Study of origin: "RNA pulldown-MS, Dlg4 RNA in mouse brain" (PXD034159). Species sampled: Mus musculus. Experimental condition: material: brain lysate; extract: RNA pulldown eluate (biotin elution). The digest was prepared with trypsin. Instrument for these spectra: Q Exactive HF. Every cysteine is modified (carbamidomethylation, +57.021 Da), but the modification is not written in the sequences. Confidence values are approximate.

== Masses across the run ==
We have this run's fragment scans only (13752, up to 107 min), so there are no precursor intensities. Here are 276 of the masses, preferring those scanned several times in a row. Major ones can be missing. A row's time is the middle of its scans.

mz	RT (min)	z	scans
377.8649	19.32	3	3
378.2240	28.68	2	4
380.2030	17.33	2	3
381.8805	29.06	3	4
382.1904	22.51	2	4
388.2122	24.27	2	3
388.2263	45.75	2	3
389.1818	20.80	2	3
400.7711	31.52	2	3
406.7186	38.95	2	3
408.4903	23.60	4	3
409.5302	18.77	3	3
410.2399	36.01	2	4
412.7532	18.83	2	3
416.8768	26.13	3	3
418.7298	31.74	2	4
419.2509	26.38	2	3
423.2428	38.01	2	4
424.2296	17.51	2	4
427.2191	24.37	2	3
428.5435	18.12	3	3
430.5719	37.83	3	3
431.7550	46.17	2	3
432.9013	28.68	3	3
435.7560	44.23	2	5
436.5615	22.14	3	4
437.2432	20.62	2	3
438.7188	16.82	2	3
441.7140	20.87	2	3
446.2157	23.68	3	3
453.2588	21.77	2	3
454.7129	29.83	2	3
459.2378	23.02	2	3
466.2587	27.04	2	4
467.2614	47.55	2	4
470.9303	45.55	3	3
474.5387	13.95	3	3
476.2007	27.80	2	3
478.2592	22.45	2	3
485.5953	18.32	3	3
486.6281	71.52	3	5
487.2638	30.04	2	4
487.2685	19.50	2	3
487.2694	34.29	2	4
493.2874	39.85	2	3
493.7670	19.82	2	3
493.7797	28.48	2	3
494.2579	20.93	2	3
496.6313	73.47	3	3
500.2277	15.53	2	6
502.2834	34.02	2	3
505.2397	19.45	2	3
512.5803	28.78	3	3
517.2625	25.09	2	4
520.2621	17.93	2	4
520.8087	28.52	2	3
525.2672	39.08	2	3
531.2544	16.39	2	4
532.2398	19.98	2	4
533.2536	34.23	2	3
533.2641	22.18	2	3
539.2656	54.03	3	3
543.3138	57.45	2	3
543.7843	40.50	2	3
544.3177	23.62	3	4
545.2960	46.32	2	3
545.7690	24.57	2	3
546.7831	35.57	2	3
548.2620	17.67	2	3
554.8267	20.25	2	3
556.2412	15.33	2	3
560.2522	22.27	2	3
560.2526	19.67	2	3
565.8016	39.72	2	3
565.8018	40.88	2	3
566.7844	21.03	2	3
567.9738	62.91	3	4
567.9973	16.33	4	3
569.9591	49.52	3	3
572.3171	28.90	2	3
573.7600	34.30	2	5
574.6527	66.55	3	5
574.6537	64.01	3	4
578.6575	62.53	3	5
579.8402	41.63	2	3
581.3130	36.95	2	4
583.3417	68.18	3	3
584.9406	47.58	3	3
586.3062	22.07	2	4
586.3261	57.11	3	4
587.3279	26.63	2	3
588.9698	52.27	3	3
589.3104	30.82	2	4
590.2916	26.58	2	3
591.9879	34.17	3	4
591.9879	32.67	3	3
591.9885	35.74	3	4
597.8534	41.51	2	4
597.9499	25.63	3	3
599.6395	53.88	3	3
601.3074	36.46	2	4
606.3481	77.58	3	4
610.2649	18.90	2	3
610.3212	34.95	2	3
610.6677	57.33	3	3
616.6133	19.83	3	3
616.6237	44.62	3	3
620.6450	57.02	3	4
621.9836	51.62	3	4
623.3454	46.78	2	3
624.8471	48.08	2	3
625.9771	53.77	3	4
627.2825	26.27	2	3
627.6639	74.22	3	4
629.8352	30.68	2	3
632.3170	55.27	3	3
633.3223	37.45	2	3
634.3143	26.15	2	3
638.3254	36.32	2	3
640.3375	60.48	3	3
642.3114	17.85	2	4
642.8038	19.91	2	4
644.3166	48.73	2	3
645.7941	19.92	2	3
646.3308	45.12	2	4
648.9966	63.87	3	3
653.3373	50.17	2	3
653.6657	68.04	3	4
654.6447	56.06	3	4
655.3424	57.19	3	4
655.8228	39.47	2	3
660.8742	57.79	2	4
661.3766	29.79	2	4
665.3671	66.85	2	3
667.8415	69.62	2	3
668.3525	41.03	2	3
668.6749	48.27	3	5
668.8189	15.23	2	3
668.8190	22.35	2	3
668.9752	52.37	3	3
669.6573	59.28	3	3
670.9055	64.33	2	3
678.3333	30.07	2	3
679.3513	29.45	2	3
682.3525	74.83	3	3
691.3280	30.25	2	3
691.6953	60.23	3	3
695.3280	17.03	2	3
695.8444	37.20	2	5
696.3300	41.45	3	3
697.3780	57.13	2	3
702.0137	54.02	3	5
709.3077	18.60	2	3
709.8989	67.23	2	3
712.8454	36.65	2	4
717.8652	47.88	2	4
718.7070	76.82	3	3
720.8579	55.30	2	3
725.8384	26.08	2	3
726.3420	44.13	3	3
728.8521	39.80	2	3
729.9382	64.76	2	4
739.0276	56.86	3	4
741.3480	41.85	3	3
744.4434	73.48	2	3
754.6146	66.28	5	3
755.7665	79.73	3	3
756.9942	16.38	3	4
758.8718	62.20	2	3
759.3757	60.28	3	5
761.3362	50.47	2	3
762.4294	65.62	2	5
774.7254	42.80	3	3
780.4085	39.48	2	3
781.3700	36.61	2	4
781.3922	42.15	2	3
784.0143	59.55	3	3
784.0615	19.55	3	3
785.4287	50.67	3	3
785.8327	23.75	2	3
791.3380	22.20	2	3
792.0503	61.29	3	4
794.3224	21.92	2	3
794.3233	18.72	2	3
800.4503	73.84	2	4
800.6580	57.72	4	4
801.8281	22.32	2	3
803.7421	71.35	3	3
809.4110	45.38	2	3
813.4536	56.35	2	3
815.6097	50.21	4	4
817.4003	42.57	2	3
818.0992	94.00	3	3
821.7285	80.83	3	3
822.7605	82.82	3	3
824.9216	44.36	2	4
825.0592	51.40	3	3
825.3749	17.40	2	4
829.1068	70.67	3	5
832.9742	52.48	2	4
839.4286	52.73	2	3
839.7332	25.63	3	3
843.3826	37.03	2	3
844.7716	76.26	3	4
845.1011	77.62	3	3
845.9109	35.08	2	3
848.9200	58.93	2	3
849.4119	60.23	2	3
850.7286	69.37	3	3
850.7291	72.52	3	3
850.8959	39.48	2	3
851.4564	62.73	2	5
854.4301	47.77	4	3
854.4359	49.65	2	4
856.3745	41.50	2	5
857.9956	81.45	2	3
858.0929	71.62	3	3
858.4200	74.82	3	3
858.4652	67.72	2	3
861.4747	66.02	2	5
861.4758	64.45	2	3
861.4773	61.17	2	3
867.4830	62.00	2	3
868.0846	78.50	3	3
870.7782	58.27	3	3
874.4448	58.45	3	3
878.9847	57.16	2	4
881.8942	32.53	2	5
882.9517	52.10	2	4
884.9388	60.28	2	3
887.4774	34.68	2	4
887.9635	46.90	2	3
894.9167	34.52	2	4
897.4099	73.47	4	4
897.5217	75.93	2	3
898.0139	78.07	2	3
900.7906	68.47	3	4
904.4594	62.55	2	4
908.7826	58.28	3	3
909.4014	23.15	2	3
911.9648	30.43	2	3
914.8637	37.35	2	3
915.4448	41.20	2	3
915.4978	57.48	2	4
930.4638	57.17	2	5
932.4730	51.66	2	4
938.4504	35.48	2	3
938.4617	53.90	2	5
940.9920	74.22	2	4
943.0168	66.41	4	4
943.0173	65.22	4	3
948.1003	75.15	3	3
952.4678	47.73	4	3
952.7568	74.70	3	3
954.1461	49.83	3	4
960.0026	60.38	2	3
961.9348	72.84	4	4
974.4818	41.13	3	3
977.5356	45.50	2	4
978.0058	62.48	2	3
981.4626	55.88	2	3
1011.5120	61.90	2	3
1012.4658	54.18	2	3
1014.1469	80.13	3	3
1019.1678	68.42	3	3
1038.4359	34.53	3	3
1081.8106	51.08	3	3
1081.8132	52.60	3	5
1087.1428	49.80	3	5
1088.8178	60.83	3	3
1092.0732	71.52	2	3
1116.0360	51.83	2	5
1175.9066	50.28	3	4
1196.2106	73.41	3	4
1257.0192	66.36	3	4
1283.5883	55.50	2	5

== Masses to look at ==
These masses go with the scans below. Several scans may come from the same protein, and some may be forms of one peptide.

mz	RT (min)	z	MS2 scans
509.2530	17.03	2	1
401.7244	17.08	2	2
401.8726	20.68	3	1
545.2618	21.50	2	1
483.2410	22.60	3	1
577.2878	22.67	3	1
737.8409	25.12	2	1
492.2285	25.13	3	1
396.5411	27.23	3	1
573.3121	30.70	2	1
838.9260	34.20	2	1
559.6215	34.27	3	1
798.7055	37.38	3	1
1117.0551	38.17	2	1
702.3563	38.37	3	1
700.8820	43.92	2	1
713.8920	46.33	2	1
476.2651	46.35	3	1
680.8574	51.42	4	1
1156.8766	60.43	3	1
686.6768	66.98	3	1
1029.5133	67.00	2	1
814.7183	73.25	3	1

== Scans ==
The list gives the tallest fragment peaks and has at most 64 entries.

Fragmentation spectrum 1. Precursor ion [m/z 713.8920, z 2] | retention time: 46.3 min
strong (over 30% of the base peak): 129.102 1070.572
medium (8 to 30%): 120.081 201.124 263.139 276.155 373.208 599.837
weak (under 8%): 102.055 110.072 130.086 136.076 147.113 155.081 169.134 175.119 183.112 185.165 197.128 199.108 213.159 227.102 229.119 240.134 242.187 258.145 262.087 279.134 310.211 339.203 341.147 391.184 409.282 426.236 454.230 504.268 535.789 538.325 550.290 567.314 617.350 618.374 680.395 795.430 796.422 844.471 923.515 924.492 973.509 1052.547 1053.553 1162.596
Assigned peaks: 102.055 imm(E); 129.102 y1-H2O; 130.086 y1-NH3; 147.113 y1; 201.124 a2; 229.119 b2; 258.145 y2-H2O; 276.155 y2; 339.203 b3-H2O; 341.147 internal PEN; 391.184 y3; 454.230 internal PENL; 504.268 y4; 535.789 y9++; 567.314 b10-H2O++; 599.837 y10++; 617.350 y5; 680.395 internal PENLLL; 844.471 y7; 923.515 b8; 973.509 y8; 1052.547 y9-H2O; 1053.553 y9-NH3; 1070.572 y9
Candidate: DLKPENLLLDEK
ID confidence: confident, 99%
Runners-up: none found
Protein: Serine/threonine-protein kinase BRSK1 (Brsk1, Q5RJI5)

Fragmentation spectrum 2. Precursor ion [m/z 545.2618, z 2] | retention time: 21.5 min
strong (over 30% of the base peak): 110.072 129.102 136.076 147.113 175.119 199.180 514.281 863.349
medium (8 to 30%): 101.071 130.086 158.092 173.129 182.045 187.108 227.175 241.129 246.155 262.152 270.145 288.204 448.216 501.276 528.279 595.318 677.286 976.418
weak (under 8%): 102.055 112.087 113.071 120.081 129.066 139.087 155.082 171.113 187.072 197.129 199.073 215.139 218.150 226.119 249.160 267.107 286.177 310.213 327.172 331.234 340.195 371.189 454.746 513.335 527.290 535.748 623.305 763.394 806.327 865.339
Assigned peaks: 102.055 imm(E); 112.087 imm(R-NH3); 158.092 y1-NH3; 175.119 y1; 199.180 a2; 227.175 b2; 262.152 y2; 448.216 y4; 677.286 y6; 806.327 y7; 863.349 y8
Candidate: LLGENDGESR
ID confidence: confident, 99%
Runners-up: none found
Protein: E3 ubiquitin-protein ligase HERC2 (Herc2, Q4U2R1)

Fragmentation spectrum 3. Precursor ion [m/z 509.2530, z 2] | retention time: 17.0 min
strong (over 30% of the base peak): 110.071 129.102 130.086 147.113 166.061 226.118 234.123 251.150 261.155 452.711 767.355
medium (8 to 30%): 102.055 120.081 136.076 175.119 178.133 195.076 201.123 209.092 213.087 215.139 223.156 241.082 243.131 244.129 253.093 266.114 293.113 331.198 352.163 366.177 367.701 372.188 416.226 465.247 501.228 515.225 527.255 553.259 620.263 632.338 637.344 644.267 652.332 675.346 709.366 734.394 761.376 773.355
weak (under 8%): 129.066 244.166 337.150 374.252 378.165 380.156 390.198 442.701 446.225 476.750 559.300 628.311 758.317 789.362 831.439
Assigned peaks: 102.055 imm(E); 110.071 imm(H); 129.102 y1-H2O; 130.086 y1-NH3; 136.076 imm(Y); 147.113 y1; 223.156 a2; 244.129 y2-NH3; 251.150 b2; 253.093 internal HD; 261.155 y2; 293.113 internal YE; 352.163 internal HDV; 366.177 b3; 372.188 y3-H2O; 378.165 internal DVY; 390.198 y3; 452.711 y7++; 465.247 b4; 515.225 internal HDVY; 553.259 y4; 628.311 b5; 652.332 y5; 767.355 y6
Candidate: LHDVYENK
ID confidence: confident, 99%
Runners-up: none found
Protein: Serine/threonine-protein kinase BRSK1 (Brsk1, Q5RJI5) (or a close relative)

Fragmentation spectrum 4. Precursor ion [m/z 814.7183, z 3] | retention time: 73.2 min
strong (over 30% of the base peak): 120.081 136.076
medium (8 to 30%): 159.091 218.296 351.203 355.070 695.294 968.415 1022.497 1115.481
Assigned peaks: 120.081 imm(F); 159.091 imm(W); 351.203 y3; 695.294 y7; 968.415 y9; 1115.481 y10
Candidate: DAQTLALTDEGLVFSWGDGDFGK
ID confidence: tentative, 60%
Runners-up: none found
Protein: E3 ubiquitin-protein ligase HERC2 (Herc2, Q4U2R1), if the peptide is right

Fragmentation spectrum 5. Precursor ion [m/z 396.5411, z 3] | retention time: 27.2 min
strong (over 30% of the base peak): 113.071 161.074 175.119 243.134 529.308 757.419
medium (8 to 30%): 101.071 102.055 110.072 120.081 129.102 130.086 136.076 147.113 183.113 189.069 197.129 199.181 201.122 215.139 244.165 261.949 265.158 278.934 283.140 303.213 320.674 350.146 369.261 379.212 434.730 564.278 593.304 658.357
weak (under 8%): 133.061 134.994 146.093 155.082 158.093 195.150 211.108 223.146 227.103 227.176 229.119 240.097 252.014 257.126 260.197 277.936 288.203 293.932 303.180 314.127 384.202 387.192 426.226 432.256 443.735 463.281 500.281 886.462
Assigned peaks: 102.055 imm(E); 158.093 y1-NH3; 161.074 a2; 175.119 y1; 189.069 b2; 265.158 y4++; 303.213 y2; 320.674 y5-H2O++; 379.212 y6++; 432.256 y3; 434.730 y7-H2O++; 443.735 y7++; 500.281 y8++; 529.308 y4; 658.357 y5; 757.419 y6; 886.462 y7
Candidate: GMIEVEPEKR
ID confidence: confident, 99%
Runners-up: none found
Protein: Serine/threonine-protein kinase BRSK1 (Brsk1, Q5RJI5)

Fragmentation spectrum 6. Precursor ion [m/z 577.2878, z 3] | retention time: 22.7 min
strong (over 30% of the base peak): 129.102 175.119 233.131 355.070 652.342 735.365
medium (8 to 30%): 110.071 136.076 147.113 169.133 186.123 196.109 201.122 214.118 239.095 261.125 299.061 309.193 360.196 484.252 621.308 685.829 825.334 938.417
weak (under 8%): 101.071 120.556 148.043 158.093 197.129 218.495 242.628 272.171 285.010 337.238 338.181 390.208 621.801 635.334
Assigned peaks: 158.093 y1-NH3; 175.119 y1; 197.129 b2-CH4SO; 233.131 a2; 242.628 y4++; 261.125 b2; 360.196 b3; 484.252 y4; 621.308 y12++; 652.342 y6; 685.829 y13++; 735.365 y14++
Candidate: M(+15.99)LVESGTTDKPAPPDR
ID confidence: fairly confident, 90%
Runners-up: none found
Protein: E3 ubiquitin-protein ligase HERC2 (Herc2, Q4U2R1)

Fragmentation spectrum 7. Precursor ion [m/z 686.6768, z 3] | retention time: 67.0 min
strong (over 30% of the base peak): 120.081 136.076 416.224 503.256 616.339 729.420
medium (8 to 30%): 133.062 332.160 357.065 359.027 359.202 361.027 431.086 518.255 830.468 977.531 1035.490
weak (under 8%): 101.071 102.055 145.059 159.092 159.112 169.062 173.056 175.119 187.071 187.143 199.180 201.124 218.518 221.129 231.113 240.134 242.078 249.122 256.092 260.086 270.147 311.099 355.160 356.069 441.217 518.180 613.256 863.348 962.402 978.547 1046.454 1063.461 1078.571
Assigned peaks: 120.081 imm(F); 136.076 imm(Y); 145.059 a2; 173.056 b2; 175.119 y1; 201.124 internal VT; 221.129 internal TF-CO; 231.113 internal TF-H2O; 242.078 b3-H2O; 249.122 internal TF; 260.086 b3; 359.202 y3; 416.224 y4; 503.256 y5; 518.180 b7; 613.256 b8-H2O; 616.339 y6; 729.420 y7; 830.468 y8; 863.348 b10-H2O; 962.402 b11-H2O; 977.531 y9; 1063.461 b12-H2O; 1078.571 y10
Candidate: DGSSGGGIYSVTFTLISGPSR
ID confidence: confident, 99%
Runners-up: none found
Protein: Serine/threonine-protein kinase BRSK1 (Brsk1, Q5RJI5)

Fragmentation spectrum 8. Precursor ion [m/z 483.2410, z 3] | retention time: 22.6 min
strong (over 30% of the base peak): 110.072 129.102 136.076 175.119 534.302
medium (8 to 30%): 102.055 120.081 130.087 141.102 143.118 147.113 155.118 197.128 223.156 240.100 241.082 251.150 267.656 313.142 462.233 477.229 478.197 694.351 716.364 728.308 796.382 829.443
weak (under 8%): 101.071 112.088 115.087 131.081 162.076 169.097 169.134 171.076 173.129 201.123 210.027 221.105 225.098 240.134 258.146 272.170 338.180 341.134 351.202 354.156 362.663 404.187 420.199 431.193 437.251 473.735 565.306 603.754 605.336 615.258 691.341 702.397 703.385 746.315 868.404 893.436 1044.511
Assigned peaks: 102.055 imm(E); 112.088 imm(R-NH3); 136.076 imm(Y); 175.119 y1; 240.134 b2-H2O; 258.146 b2; 267.656 y4++; 338.180 y2; 437.251 y3; 477.229 prec-H2O+++; 534.302 y4; 605.336 y5; 702.397 y6; 728.308 b6-H2O; 746.315 b6; 1044.511 y9-NH3
Candidate: KEEEETPAPVYR
ID confidence: confident, 99%
Runners-up: none found
Protein: E3 ubiquitin-protein ligase HERC2 (Herc2, Q4U2R1)

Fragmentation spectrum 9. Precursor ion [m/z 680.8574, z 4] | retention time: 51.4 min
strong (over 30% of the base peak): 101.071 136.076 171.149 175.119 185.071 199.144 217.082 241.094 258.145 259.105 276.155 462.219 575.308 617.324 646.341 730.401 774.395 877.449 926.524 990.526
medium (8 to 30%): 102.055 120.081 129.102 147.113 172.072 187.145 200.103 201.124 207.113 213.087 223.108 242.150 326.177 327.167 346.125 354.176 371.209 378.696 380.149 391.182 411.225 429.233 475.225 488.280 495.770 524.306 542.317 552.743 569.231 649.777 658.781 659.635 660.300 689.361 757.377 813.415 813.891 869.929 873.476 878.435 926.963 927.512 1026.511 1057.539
Assigned peaks: 101.071 imm(Q); 102.055 imm(E); 129.102 y1-H2O; 147.113 y1; 171.149 a2; 199.144 b2; 258.145 y2-H2O; 276.155 y2; 378.696 y7-H2O++; 391.182 y3; 411.225 b4-H2O; 429.233 b4; 462.219 y4; 524.306 b5-H2O; 542.317 b5; 575.308 y5; 646.341 y6; 757.377 y7-NH3; 774.395 y7; 869.929 y16++; 873.476 y8; 1057.539 y10
Candidate: VVETIQAQLLSTHDQPSVQALADEK
ID confidence: confident, 99%
Runners-up: none found
Protein: Serine/threonine-protein kinase BRSK1 (Brsk1, Q5RJI5)

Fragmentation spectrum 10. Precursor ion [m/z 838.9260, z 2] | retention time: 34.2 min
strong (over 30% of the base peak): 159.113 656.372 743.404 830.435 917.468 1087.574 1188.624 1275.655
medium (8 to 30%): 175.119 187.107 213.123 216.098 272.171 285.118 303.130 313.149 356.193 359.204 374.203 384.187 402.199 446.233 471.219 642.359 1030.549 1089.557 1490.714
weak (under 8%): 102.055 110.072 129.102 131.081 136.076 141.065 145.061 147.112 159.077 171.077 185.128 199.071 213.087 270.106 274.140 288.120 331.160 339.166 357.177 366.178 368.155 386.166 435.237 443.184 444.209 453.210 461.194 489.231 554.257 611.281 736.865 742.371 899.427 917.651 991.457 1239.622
Assigned peaks: 131.081 internal AS-CO; 141.065 internal AS-H2O; 145.061 internal SG; 159.077 internal AS; 159.113 a2; 175.119 y1; 187.107 b2; 216.098 internal SGA; 272.171 y2; 274.140 b3; 303.130 internal SGAS; 313.149 b4-H2O; 331.160 b4; 359.204 y3; 374.203 a5; 384.187 b5-H2O; 402.199 b5; 446.233 y4; 471.219 b6-H2O; 489.231 b6; 656.372 y6; 736.865 y16-H2O++; 742.371 b9-H2O; 743.404 y7; 830.435 y8; 917.468 y9; 1030.549 y10; 1087.574 y11; 1188.624 y12; 1275.655 y13
Candidate: SVSGASTGLSSSPLSSPR
ID confidence: confident, 99%
Runners-up: none found
Protein: Serine/threonine-protein kinase BRSK1 (Brsk1, Q5RJI5)

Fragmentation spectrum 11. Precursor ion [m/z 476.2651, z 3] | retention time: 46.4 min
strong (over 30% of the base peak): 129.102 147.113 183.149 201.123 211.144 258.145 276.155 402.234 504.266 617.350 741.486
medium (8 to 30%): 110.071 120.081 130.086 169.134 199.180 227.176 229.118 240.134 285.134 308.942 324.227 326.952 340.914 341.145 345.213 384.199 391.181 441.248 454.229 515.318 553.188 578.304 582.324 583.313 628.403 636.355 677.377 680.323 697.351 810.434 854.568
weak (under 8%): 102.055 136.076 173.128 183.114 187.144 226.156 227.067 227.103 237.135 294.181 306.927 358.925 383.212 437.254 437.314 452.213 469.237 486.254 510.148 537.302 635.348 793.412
Same neutral mass as scan 1, at another charge and at about the same time. The peaks in common include that scan's b2, y1, y2, y3, y4 and y5.
Assigned peaks: 102.055 imm(E); 129.102 y1-H2O; 130.086 y1-NH3; 147.113 y1; 201.123 a2; 229.118 b2; 258.145 y2-H2O; 276.155 y2; 341.145 internal PEN; 391.181 y3; 454.229 internal PENL; 469.237 internal KPEN; 486.254 y4-H2O; 504.266 y4; 583.313 b5; 617.350 y5; 680.323 b6-NH3; 697.351 b6; 793.412 b7-NH3; 810.434 b7
Candidate: DLKPENLLLDEK
ID confidence: confident, 99%
Runners-up: none found
Protein: Serine/threonine-protein kinase BRSK1 (Brsk1, Q5RJI5)

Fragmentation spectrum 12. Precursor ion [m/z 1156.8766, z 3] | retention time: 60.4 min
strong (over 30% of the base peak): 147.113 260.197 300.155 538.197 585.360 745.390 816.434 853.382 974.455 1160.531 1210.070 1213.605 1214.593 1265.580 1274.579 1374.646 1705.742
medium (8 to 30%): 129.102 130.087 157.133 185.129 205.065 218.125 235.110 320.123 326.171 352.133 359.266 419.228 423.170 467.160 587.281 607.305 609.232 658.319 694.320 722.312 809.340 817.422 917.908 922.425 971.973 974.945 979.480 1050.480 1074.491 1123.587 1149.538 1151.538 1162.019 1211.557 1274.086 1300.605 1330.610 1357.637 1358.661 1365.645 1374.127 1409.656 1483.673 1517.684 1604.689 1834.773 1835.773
Assigned peaks: 129.102 y1-H2O; 130.087 y1-NH3; 147.113 y1; 157.133 a2; 185.129 b2; 205.065 internal GM(+15.99); 260.197 y2; 300.155 b3; 320.123 internal DFG; 326.171 internal PEV; 352.133 internal FGM(+15.99); 359.266 y3; 423.170 internal FGM(+15.99)A; 467.160 internal DFGM(+15.99); 585.360 y5; 587.281 b6-CH4SO; 607.305 y10++; 658.319 b7-CH4SO; 694.320 a7; 722.312 b7; 745.390 y6; 809.340 b8; 816.434 y7; 853.382 y15++; 917.908 y16++; 922.425 b9; 974.455 y17++; 979.480 y8; 1050.480 b10; 1074.491 y19++; 1149.538 b11; 1151.538 y21-H2O++; 1160.531 y21++; 1210.070 y22++; 1213.605 y10; 1265.580 y23-NH3++; 1274.086 y23++; 1274.579 y23++ 13C; 1357.637 y12; 1365.645 y25-NH3++; 1374.127 y25++; 1409.656 y26++; 1517.684 y13; 1604.689 y14; 1705.742 y15; 1834.773 y16; 1835.773 y16 13C
Candidate: IADFGM(+15.99)ASLQVGDSLLETSCGSPHYACPEVIK
ID confidence: confident, 99%
Runners-up: none found
Protein: Serine/threonine-protein kinase BRSK1 (Brsk1, Q5RJI5)

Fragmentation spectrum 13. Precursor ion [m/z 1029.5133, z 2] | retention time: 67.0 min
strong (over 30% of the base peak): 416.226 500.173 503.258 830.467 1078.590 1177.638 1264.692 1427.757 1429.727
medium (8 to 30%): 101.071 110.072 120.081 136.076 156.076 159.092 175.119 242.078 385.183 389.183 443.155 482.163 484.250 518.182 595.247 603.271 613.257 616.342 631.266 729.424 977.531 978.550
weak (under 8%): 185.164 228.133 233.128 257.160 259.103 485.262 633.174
Same neutral mass as scan 7, in a different charge state and at about the same time. Shared peaks include scan 7's y1, y4, y5, y6, y7, y8, y9 and y10.
Assigned peaks: 120.081 imm(F); 136.076 imm(Y); 175.119 y1; 228.133 internal GGI; 242.078 b3-H2O; 259.103 internal SGGG; 416.226 y4; 443.155 b6-H2O; 500.173 b7-H2O; 503.258 y5; 518.182 b7; 603.271 a8; 613.257 b8-H2O; 616.342 y6; 631.266 b8; 729.424 y7; 830.467 y8; 977.531 y9; 1078.590 y10; 1177.638 y11; 1264.692 y12; 1427.757 y13
Candidate: DGSSGGGIYSVTFTLISGPSR
ID confidence: confident, 99%
Runners-up: none found
Protein: Serine/threonine-protein kinase BRSK1 (Brsk1, Q5RJI5)

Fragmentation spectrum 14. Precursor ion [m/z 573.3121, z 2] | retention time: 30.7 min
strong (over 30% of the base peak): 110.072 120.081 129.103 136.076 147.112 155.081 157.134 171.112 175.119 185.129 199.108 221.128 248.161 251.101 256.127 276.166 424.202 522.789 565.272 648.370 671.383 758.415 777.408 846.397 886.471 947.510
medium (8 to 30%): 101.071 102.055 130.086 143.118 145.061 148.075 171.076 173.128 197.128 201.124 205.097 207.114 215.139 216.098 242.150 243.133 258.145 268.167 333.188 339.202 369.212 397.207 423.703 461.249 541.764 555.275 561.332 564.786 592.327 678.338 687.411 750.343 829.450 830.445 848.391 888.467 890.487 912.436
Assigned peaks: 102.055 imm(E); 171.112 a2; 175.119 y1; 199.108 b2; 256.127 b3; 268.167 internal PGL; 369.212 b4; 397.207 internal PGLE; 522.789 y10++; 561.332 y5; 648.370 y6; 777.408 y7; 890.487 y8; 947.510 y9
Candidate: TPGLESTATIR
ID confidence: confident, 99%
Runners-up: none found
Protein: E3 ubiquitin-protein ligase HERC2 (Herc2, Q4U2R1)

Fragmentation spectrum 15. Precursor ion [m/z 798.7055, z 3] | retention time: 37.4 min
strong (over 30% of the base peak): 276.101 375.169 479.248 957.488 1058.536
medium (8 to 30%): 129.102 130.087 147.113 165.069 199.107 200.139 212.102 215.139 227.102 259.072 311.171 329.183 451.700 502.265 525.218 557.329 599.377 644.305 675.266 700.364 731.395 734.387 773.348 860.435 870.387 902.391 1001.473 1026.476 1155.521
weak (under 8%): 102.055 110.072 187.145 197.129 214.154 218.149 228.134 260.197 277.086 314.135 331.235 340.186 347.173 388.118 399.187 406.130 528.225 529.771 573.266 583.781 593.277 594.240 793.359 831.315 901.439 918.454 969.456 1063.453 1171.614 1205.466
Assigned peaks: 102.055 imm(E); 129.102 y1-H2O; 130.087 y1-NH3; 147.113 y1; 197.129 internal VP; 199.107 internal PT; 200.139 y2-H2O; 212.102 b2-CH4SO; 218.149 y2; 227.102 internal PE; 228.134 internal QV; 259.072 b2-NH3; 276.101 b2; 277.086 internal EM(+15.99); 311.171 b3-CH4SO; 314.135 internal PES; 331.235 y3; 340.186 internal PEL; 347.173 a3; 375.169 b3; 388.118 internal EEM(+15.99)-H2O; 399.187 internal PTAE; 406.130 internal EEM(+15.99); 479.248 y9++; 529.771 y10++; 557.329 y5; 573.266 b5; 644.305 b6; 675.266 internal PTAEEM(+15.99); 731.395 y7; 773.348 b7; 860.435 y8; 902.391 b8; 957.488 y9; 1001.473 y19-H2O++; 1058.536 y10; 1171.614 y11
Candidate: M(+15.99)QVPTAEEM(+15.99)SSLTPESSPELAK
ID confidence: confident, 99%
Runners-up: none found
Protein: Serine/threonine-protein kinase BRSK1 (Brsk1, Q5RJI5)
Looks chimeric with: LTNLEGVYNSETEK [z=2] - 215.139 b2; 329.183 b3; 593.277 y5; 870.387 y7; 969.456 y8; 1026.476 y9; 1155.521 y10

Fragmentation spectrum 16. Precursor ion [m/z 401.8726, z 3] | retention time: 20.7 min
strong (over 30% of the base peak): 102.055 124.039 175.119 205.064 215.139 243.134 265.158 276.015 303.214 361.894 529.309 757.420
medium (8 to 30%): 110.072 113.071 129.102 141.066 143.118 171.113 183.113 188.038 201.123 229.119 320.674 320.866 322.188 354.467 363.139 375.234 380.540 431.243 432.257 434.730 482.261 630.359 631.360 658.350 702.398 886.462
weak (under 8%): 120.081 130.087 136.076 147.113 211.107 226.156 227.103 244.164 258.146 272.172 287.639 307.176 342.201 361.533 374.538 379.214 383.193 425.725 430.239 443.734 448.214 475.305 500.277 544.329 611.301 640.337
Against scan 5, the neutral mass is about 15.99 Da heavier. Recurring here: scan 5's y4, y4++, y5, y6, y6++, y7, y7++ and y8++. Moved by the same mass: scan 5's b2 to 205.064.
Assigned peaks: 102.055 imm(E); 141.066 b2-CH4SO; 175.119 y1; 205.064 b2; 265.158 y4++; 303.214 y2; 320.674 y5-H2O++; 342.201 internal IEV; 379.214 y6++; 380.540 prec-CH4SO+++; 383.193 b4-CH4SO; 432.257 y3; 434.730 y7-H2O++; 443.734 y7++; 482.261 b5-CH4SO; 500.277 y8++; 529.309 y4; 611.301 b6-CH4SO; 640.337 y5-H2O; 658.350 y5; 757.420 y6; 886.462 y7
Candidate: GM(+15.99)IEVEPEKR
ID confidence: confident, 99%
Runners-up: none found
Protein: Serine/threonine-protein kinase BRSK1 (Brsk1, Q5RJI5)

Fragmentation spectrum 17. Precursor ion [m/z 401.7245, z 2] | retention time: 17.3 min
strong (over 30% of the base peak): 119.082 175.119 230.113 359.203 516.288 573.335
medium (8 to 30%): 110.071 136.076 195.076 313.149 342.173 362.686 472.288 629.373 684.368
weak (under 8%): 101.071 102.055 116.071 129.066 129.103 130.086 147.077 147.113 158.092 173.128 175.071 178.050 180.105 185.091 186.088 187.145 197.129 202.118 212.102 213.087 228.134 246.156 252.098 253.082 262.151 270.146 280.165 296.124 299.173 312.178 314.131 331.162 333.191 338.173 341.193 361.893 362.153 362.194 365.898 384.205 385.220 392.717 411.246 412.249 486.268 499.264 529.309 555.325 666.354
Assigned peaks: 101.071 imm(Q); 158.092 y1-NH3; 175.119 y1; 185.091 internal PS; 202.118 a2; 212.102 b2-H2O; 213.087 b2-NH3; 228.134 y4-NH3++; 230.113 b2; 262.151 y2; 313.149 b3-H2O; 314.131 b3-NH3; 331.162 b3; 341.193 y3-H2O; 342.173 y3-NH3; 359.203 y3; 392.717 prec-H2O++; 472.288 y4; 555.325 y5-H2O; 573.335 y5; 684.368 y6-NH3
Candidate: TQTLPSR
ID confidence: confident, 99%
Runners-up: none found
Protein: Serine/threonine-protein kinase BRSK1 (Brsk1, Q5RJI5)

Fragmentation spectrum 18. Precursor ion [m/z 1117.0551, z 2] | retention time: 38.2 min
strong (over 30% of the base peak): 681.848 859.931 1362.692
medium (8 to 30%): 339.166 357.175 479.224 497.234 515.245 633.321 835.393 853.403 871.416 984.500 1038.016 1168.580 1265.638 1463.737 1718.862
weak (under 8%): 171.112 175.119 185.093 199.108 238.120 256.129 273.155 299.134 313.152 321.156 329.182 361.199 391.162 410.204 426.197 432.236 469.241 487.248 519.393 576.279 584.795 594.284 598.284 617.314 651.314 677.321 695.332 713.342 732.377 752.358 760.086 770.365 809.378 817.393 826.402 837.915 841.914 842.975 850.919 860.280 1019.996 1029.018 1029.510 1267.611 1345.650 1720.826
Assigned peaks: 171.112 internal PT-CO; 175.119 y1; 185.093 internal SP; 199.108 internal PT; 238.120 b3-H2O; 256.129 b3; 299.134 internal SPGG; 313.152 internal GTPG; 329.182 a4; 339.166 b4-H2O; 357.175 b4; 361.199 y2; 432.236 y3; 487.248 a6; 497.234 b6-H2O; 515.245 b6; 576.279 y13-NH3++; 584.795 y13++; 594.284 b7-H2O; 617.314 y6; 633.321 y14++; 651.314 b8-H2O; 681.848 y15++; 732.377 y16++; 752.358 b9-H2O; 770.365 b9; 850.919 y19-H2O++; 853.403 b10-H2O; 859.931 y19++; 871.416 b10; 984.500 y11; 1029.018 y23-H2O++; 1029.510 y23-NH3++; 1038.016 y23++; 1168.580 y13; 1265.638 y14; 1345.650 y15-NH3; 1362.692 y15; 1463.737 y16; 1718.862 y19
Candidate: ASPTGTPGTTPPPSPGGGVGGAAWR
ID confidence: confident, 99%
Runners-up: none found
Protein: Serine/threonine-protein kinase BRSK1 (Brsk1, Q5RJI5)

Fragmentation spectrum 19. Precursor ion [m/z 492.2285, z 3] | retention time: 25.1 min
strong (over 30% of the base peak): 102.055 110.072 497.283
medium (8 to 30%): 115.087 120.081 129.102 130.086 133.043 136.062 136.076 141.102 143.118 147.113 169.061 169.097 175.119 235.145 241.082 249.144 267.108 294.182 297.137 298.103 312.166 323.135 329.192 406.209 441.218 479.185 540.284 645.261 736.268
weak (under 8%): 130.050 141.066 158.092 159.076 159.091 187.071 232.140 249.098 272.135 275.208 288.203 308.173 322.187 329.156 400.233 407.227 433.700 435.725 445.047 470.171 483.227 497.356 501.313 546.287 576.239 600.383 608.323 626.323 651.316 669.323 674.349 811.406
Assigned peaks: 102.055 imm(E); 110.072 imm(H); 133.043 imm(C(cam)); 141.102 internal PA-CO; 158.092 y1-NH3; 169.097 internal PA; 175.119 y1; 232.140 y2; 249.098 b2-H2O; 249.144 y5++; 267.108 b2; 312.166 y3-NH3; 329.192 y3; 400.233 y4; 441.218 y8-H2O++; 470.171 internal PDPC; 479.185 b4; 497.283 y5; 576.239 b5; 608.323 y6-H2O; 626.323 y6; 736.268 b6
Candidate: HEPDPCLEPAPGR
ID confidence: confident, 99%
Runners-up: none found
Protein: Serine/threonine-protein kinase BRSK1 (Brsk1, Q5RJI5)

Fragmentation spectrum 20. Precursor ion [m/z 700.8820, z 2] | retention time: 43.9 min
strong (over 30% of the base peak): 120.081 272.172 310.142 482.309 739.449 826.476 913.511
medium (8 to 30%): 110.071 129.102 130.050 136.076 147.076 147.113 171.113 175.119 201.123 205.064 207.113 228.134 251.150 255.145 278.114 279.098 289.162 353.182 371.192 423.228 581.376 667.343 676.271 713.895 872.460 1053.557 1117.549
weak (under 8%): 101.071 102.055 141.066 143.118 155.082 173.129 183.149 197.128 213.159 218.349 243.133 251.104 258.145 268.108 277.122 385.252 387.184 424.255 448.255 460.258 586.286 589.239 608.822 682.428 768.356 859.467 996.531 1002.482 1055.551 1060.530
Assigned peaks: 143.118 a2; 171.113 b2; 173.129 internal TV-CO; 175.119 y1; 197.128 internal VP; 201.123 internal TV; 205.064 internal GM(+15.99); 228.134 internal GLG; 255.145 y2-NH3; 258.145 internal GTV; 272.172 y2; 385.252 y3; 424.255 b5-CH4SO; 448.255 y9-H2O++; 482.309 y4; 581.376 y5; 682.428 y6; 739.449 y7; 826.476 y8; 913.511 y9
Candidate: LGLGM(+15.99)SSGTVPIPR
ID confidence: confident, 99%
Runners-up: none found
Protein: E3 ubiquitin-protein ligase HERC2 (Herc2, Q4U2R1)

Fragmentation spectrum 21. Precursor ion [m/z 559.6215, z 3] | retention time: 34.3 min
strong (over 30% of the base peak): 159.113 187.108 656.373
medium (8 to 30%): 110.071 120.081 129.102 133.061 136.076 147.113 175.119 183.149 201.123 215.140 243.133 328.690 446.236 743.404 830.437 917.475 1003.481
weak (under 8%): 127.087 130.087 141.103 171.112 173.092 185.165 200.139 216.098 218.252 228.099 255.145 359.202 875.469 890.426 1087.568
Same neutral mass as scan 10, at another charge and at about the same time. Shared peaks include scan 10's y1, y3, y4, y6, y7, y8, y9 and y11.
Assigned peaks: 159.113 a2; 171.112 internal GL; 175.119 y1; 187.108 b2; 201.123 internal LS; 216.098 internal SGA; 255.145 y2-NH3; 328.690 y6++; 359.202 y3; 446.236 y4; 656.373 y6; 743.404 y7; 830.437 y8; 917.475 y9; 1087.568 y11
Candidate: SVSGASTGLSSSPLSSPR
ID confidence: confident, 99%
Runners-up: none found
Protein: Serine/threonine-protein kinase BRSK1 (Brsk1, Q5RJI5)

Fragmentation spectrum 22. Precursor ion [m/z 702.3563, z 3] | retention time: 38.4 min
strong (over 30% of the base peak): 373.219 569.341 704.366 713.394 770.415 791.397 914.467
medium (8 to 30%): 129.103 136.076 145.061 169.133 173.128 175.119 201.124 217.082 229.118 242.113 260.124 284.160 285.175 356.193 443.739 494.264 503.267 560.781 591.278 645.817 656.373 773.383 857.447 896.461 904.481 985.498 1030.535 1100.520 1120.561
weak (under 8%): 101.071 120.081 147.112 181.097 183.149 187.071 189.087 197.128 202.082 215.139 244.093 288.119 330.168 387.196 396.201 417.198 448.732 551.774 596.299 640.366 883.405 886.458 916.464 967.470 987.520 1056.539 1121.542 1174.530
Assigned peaks: 145.061 internal GS; 169.133 internal PV-CO; 173.128 internal LS-CO; 175.119 y1; 187.071 internal DA; 189.087 internal TD-CO; 197.128 internal PV; 201.124 internal LS; 202.082 internal GSG; 215.139 internal IT; 217.082 internal TD; 229.118 internal EV; 242.113 internal GSP; 244.093 internal DAG; 284.160 internal SPV; 285.175 y5++; 288.119 internal TDA; 330.168 internal ITD; 356.193 y3-NH3; 373.219 y3; 387.196 b7-H2O++; 396.201 b7++; 417.198 internal SITD; 443.739 b8-H2O++; 448.732 y10-H2O++; 494.264 b9-H2O++; 503.267 b9++; 551.774 b10-H2O++; 560.781 b10++; 569.341 y5; 591.278 b5; 596.299 b11++; 640.366 b6-CH4SO; 656.373 y6; 704.366 b6; 713.394 y7; 770.415 y8; 773.383 b7-H2O; 791.397 b7; 857.447 y9; 896.461 y10-H2O; 904.481 b8; 914.467 y10; 985.498 y11; 987.520 b9-H2O; 1120.561 b10
Candidate: KSM(+15.99)EVLSITDAGSGGSPVPTR
ID confidence: confident, 99%
Runners-up: none found
Protein: Serine/threonine-protein kinase BRSK1 (Brsk1, Q5RJI5)

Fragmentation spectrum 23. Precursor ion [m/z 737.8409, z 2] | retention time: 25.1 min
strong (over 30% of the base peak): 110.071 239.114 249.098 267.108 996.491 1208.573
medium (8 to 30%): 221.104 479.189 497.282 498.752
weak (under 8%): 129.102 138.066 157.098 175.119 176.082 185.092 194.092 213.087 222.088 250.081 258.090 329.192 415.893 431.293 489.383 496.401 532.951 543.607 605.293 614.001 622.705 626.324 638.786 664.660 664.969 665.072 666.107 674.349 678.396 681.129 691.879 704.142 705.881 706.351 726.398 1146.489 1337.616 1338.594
Same neutral mass as scan 19, in a different charge state and at about the same time. Shared peaks include that scan's b2, b4, y1, y3, y5 and y6.
Assigned peaks: 110.071 imm(H); 175.119 y1; 185.092 internal PD-CO; 213.087 internal PD; 239.114 a2; 249.098 b2-H2O; 258.090 internal PC; 267.108 b2; 329.192 y3; 479.189 b4; 497.282 y5; 498.752 y9++; 626.324 y6; 996.491 y9; 1146.489 b10; 1208.573 y11; 1337.616 y12
Candidate: HEPDPCLEPAPGR
ID confidence: confident, 99%
Runners-up: none found
Protein: Serine/threonine-protein kinase BRSK1 (Brsk1, Q5RJI5)

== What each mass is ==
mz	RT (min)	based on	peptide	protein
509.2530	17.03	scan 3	LHDVYENK	Brsk1 (or a close relative)
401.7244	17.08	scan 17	TQTLPSR	Brsk1
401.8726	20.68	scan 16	GM(+15.99)IEVEPEKR	Brsk1
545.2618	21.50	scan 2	LLGENDGESR	Herc2
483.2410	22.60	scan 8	KEEEETPAPVYR	Herc2
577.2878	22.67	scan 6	M(+15.99)LVESGTTDKPAPPDR	Herc2
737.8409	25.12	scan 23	HEPDPCLEPAPGR	Brsk1
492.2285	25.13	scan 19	HEPDPCLEPAPGR	Brsk1
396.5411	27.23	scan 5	GMIEVEPEKR	Brsk1
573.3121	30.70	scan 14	TPGLESTATIR	Herc2
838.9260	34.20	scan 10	SVSGASTGLSSSPLSSPR	Brsk1
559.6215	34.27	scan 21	SVSGASTGLSSSPLSSPR	Brsk1
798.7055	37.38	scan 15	M(+15.99)QVPTAEEM(+15.99)SSLTPESSPELAK	Brsk1
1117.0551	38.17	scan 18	ASPTGTPGTTPPPSPGGGVGGAAWR	Brsk1
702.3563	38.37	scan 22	KSM(+15.99)EVLSITDAGSGGSPVPTR	Brsk1
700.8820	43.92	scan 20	LGLGM(+15.99)SSGTVPIPR	Herc2
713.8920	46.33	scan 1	DLKPENLLLDEK	Brsk1
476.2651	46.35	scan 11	DLKPENLLLDEK	Brsk1
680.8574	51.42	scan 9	VVETIQAQLLSTHDQPSVQALADEK	Brsk1
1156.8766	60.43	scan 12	IADFGM(+15.99)ASLQVGDSLLETSCGSPHYACPEVIK	Brsk1
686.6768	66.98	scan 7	DGSSGGGIYSVTFTLISGPSR	Brsk1
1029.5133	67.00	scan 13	DGSSGGGIYSVTFTLISGPSR	Brsk1
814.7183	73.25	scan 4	DAQTLALTDEGLVFSWGDGDFGK (uncertain)	Herc2, if the peptide is right

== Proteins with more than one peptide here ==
- Scans 1, 3, 5, 7, 9, 10, 11, 12, 13, 15, 16, 17, 18, 19, 21, 22 and 23: 12 peptides of Serine/threonine-protein kinase BRSK1 (Brsk1, Q5RJI5). These scans cover residues 96-103, 156-167, 172-203, 264-273, 290-302, 398-418, 432-449, 475-481, 526-550, 571-592, 680-700 and 705-729 of its 778 residues. 1 of the peptides could also come from a close relative.
- Scans 2, 6, 8, 14 and 20: 5 peptides of E3 ubiquitin-protein ligase HERC2 (Herc2, Q4U2R1). These scans cover residues 83-94, 2000-2015, 2949-2959, 3025-3038 and 3797-3806 of its 4836 residues. Scan 4 may belong here too.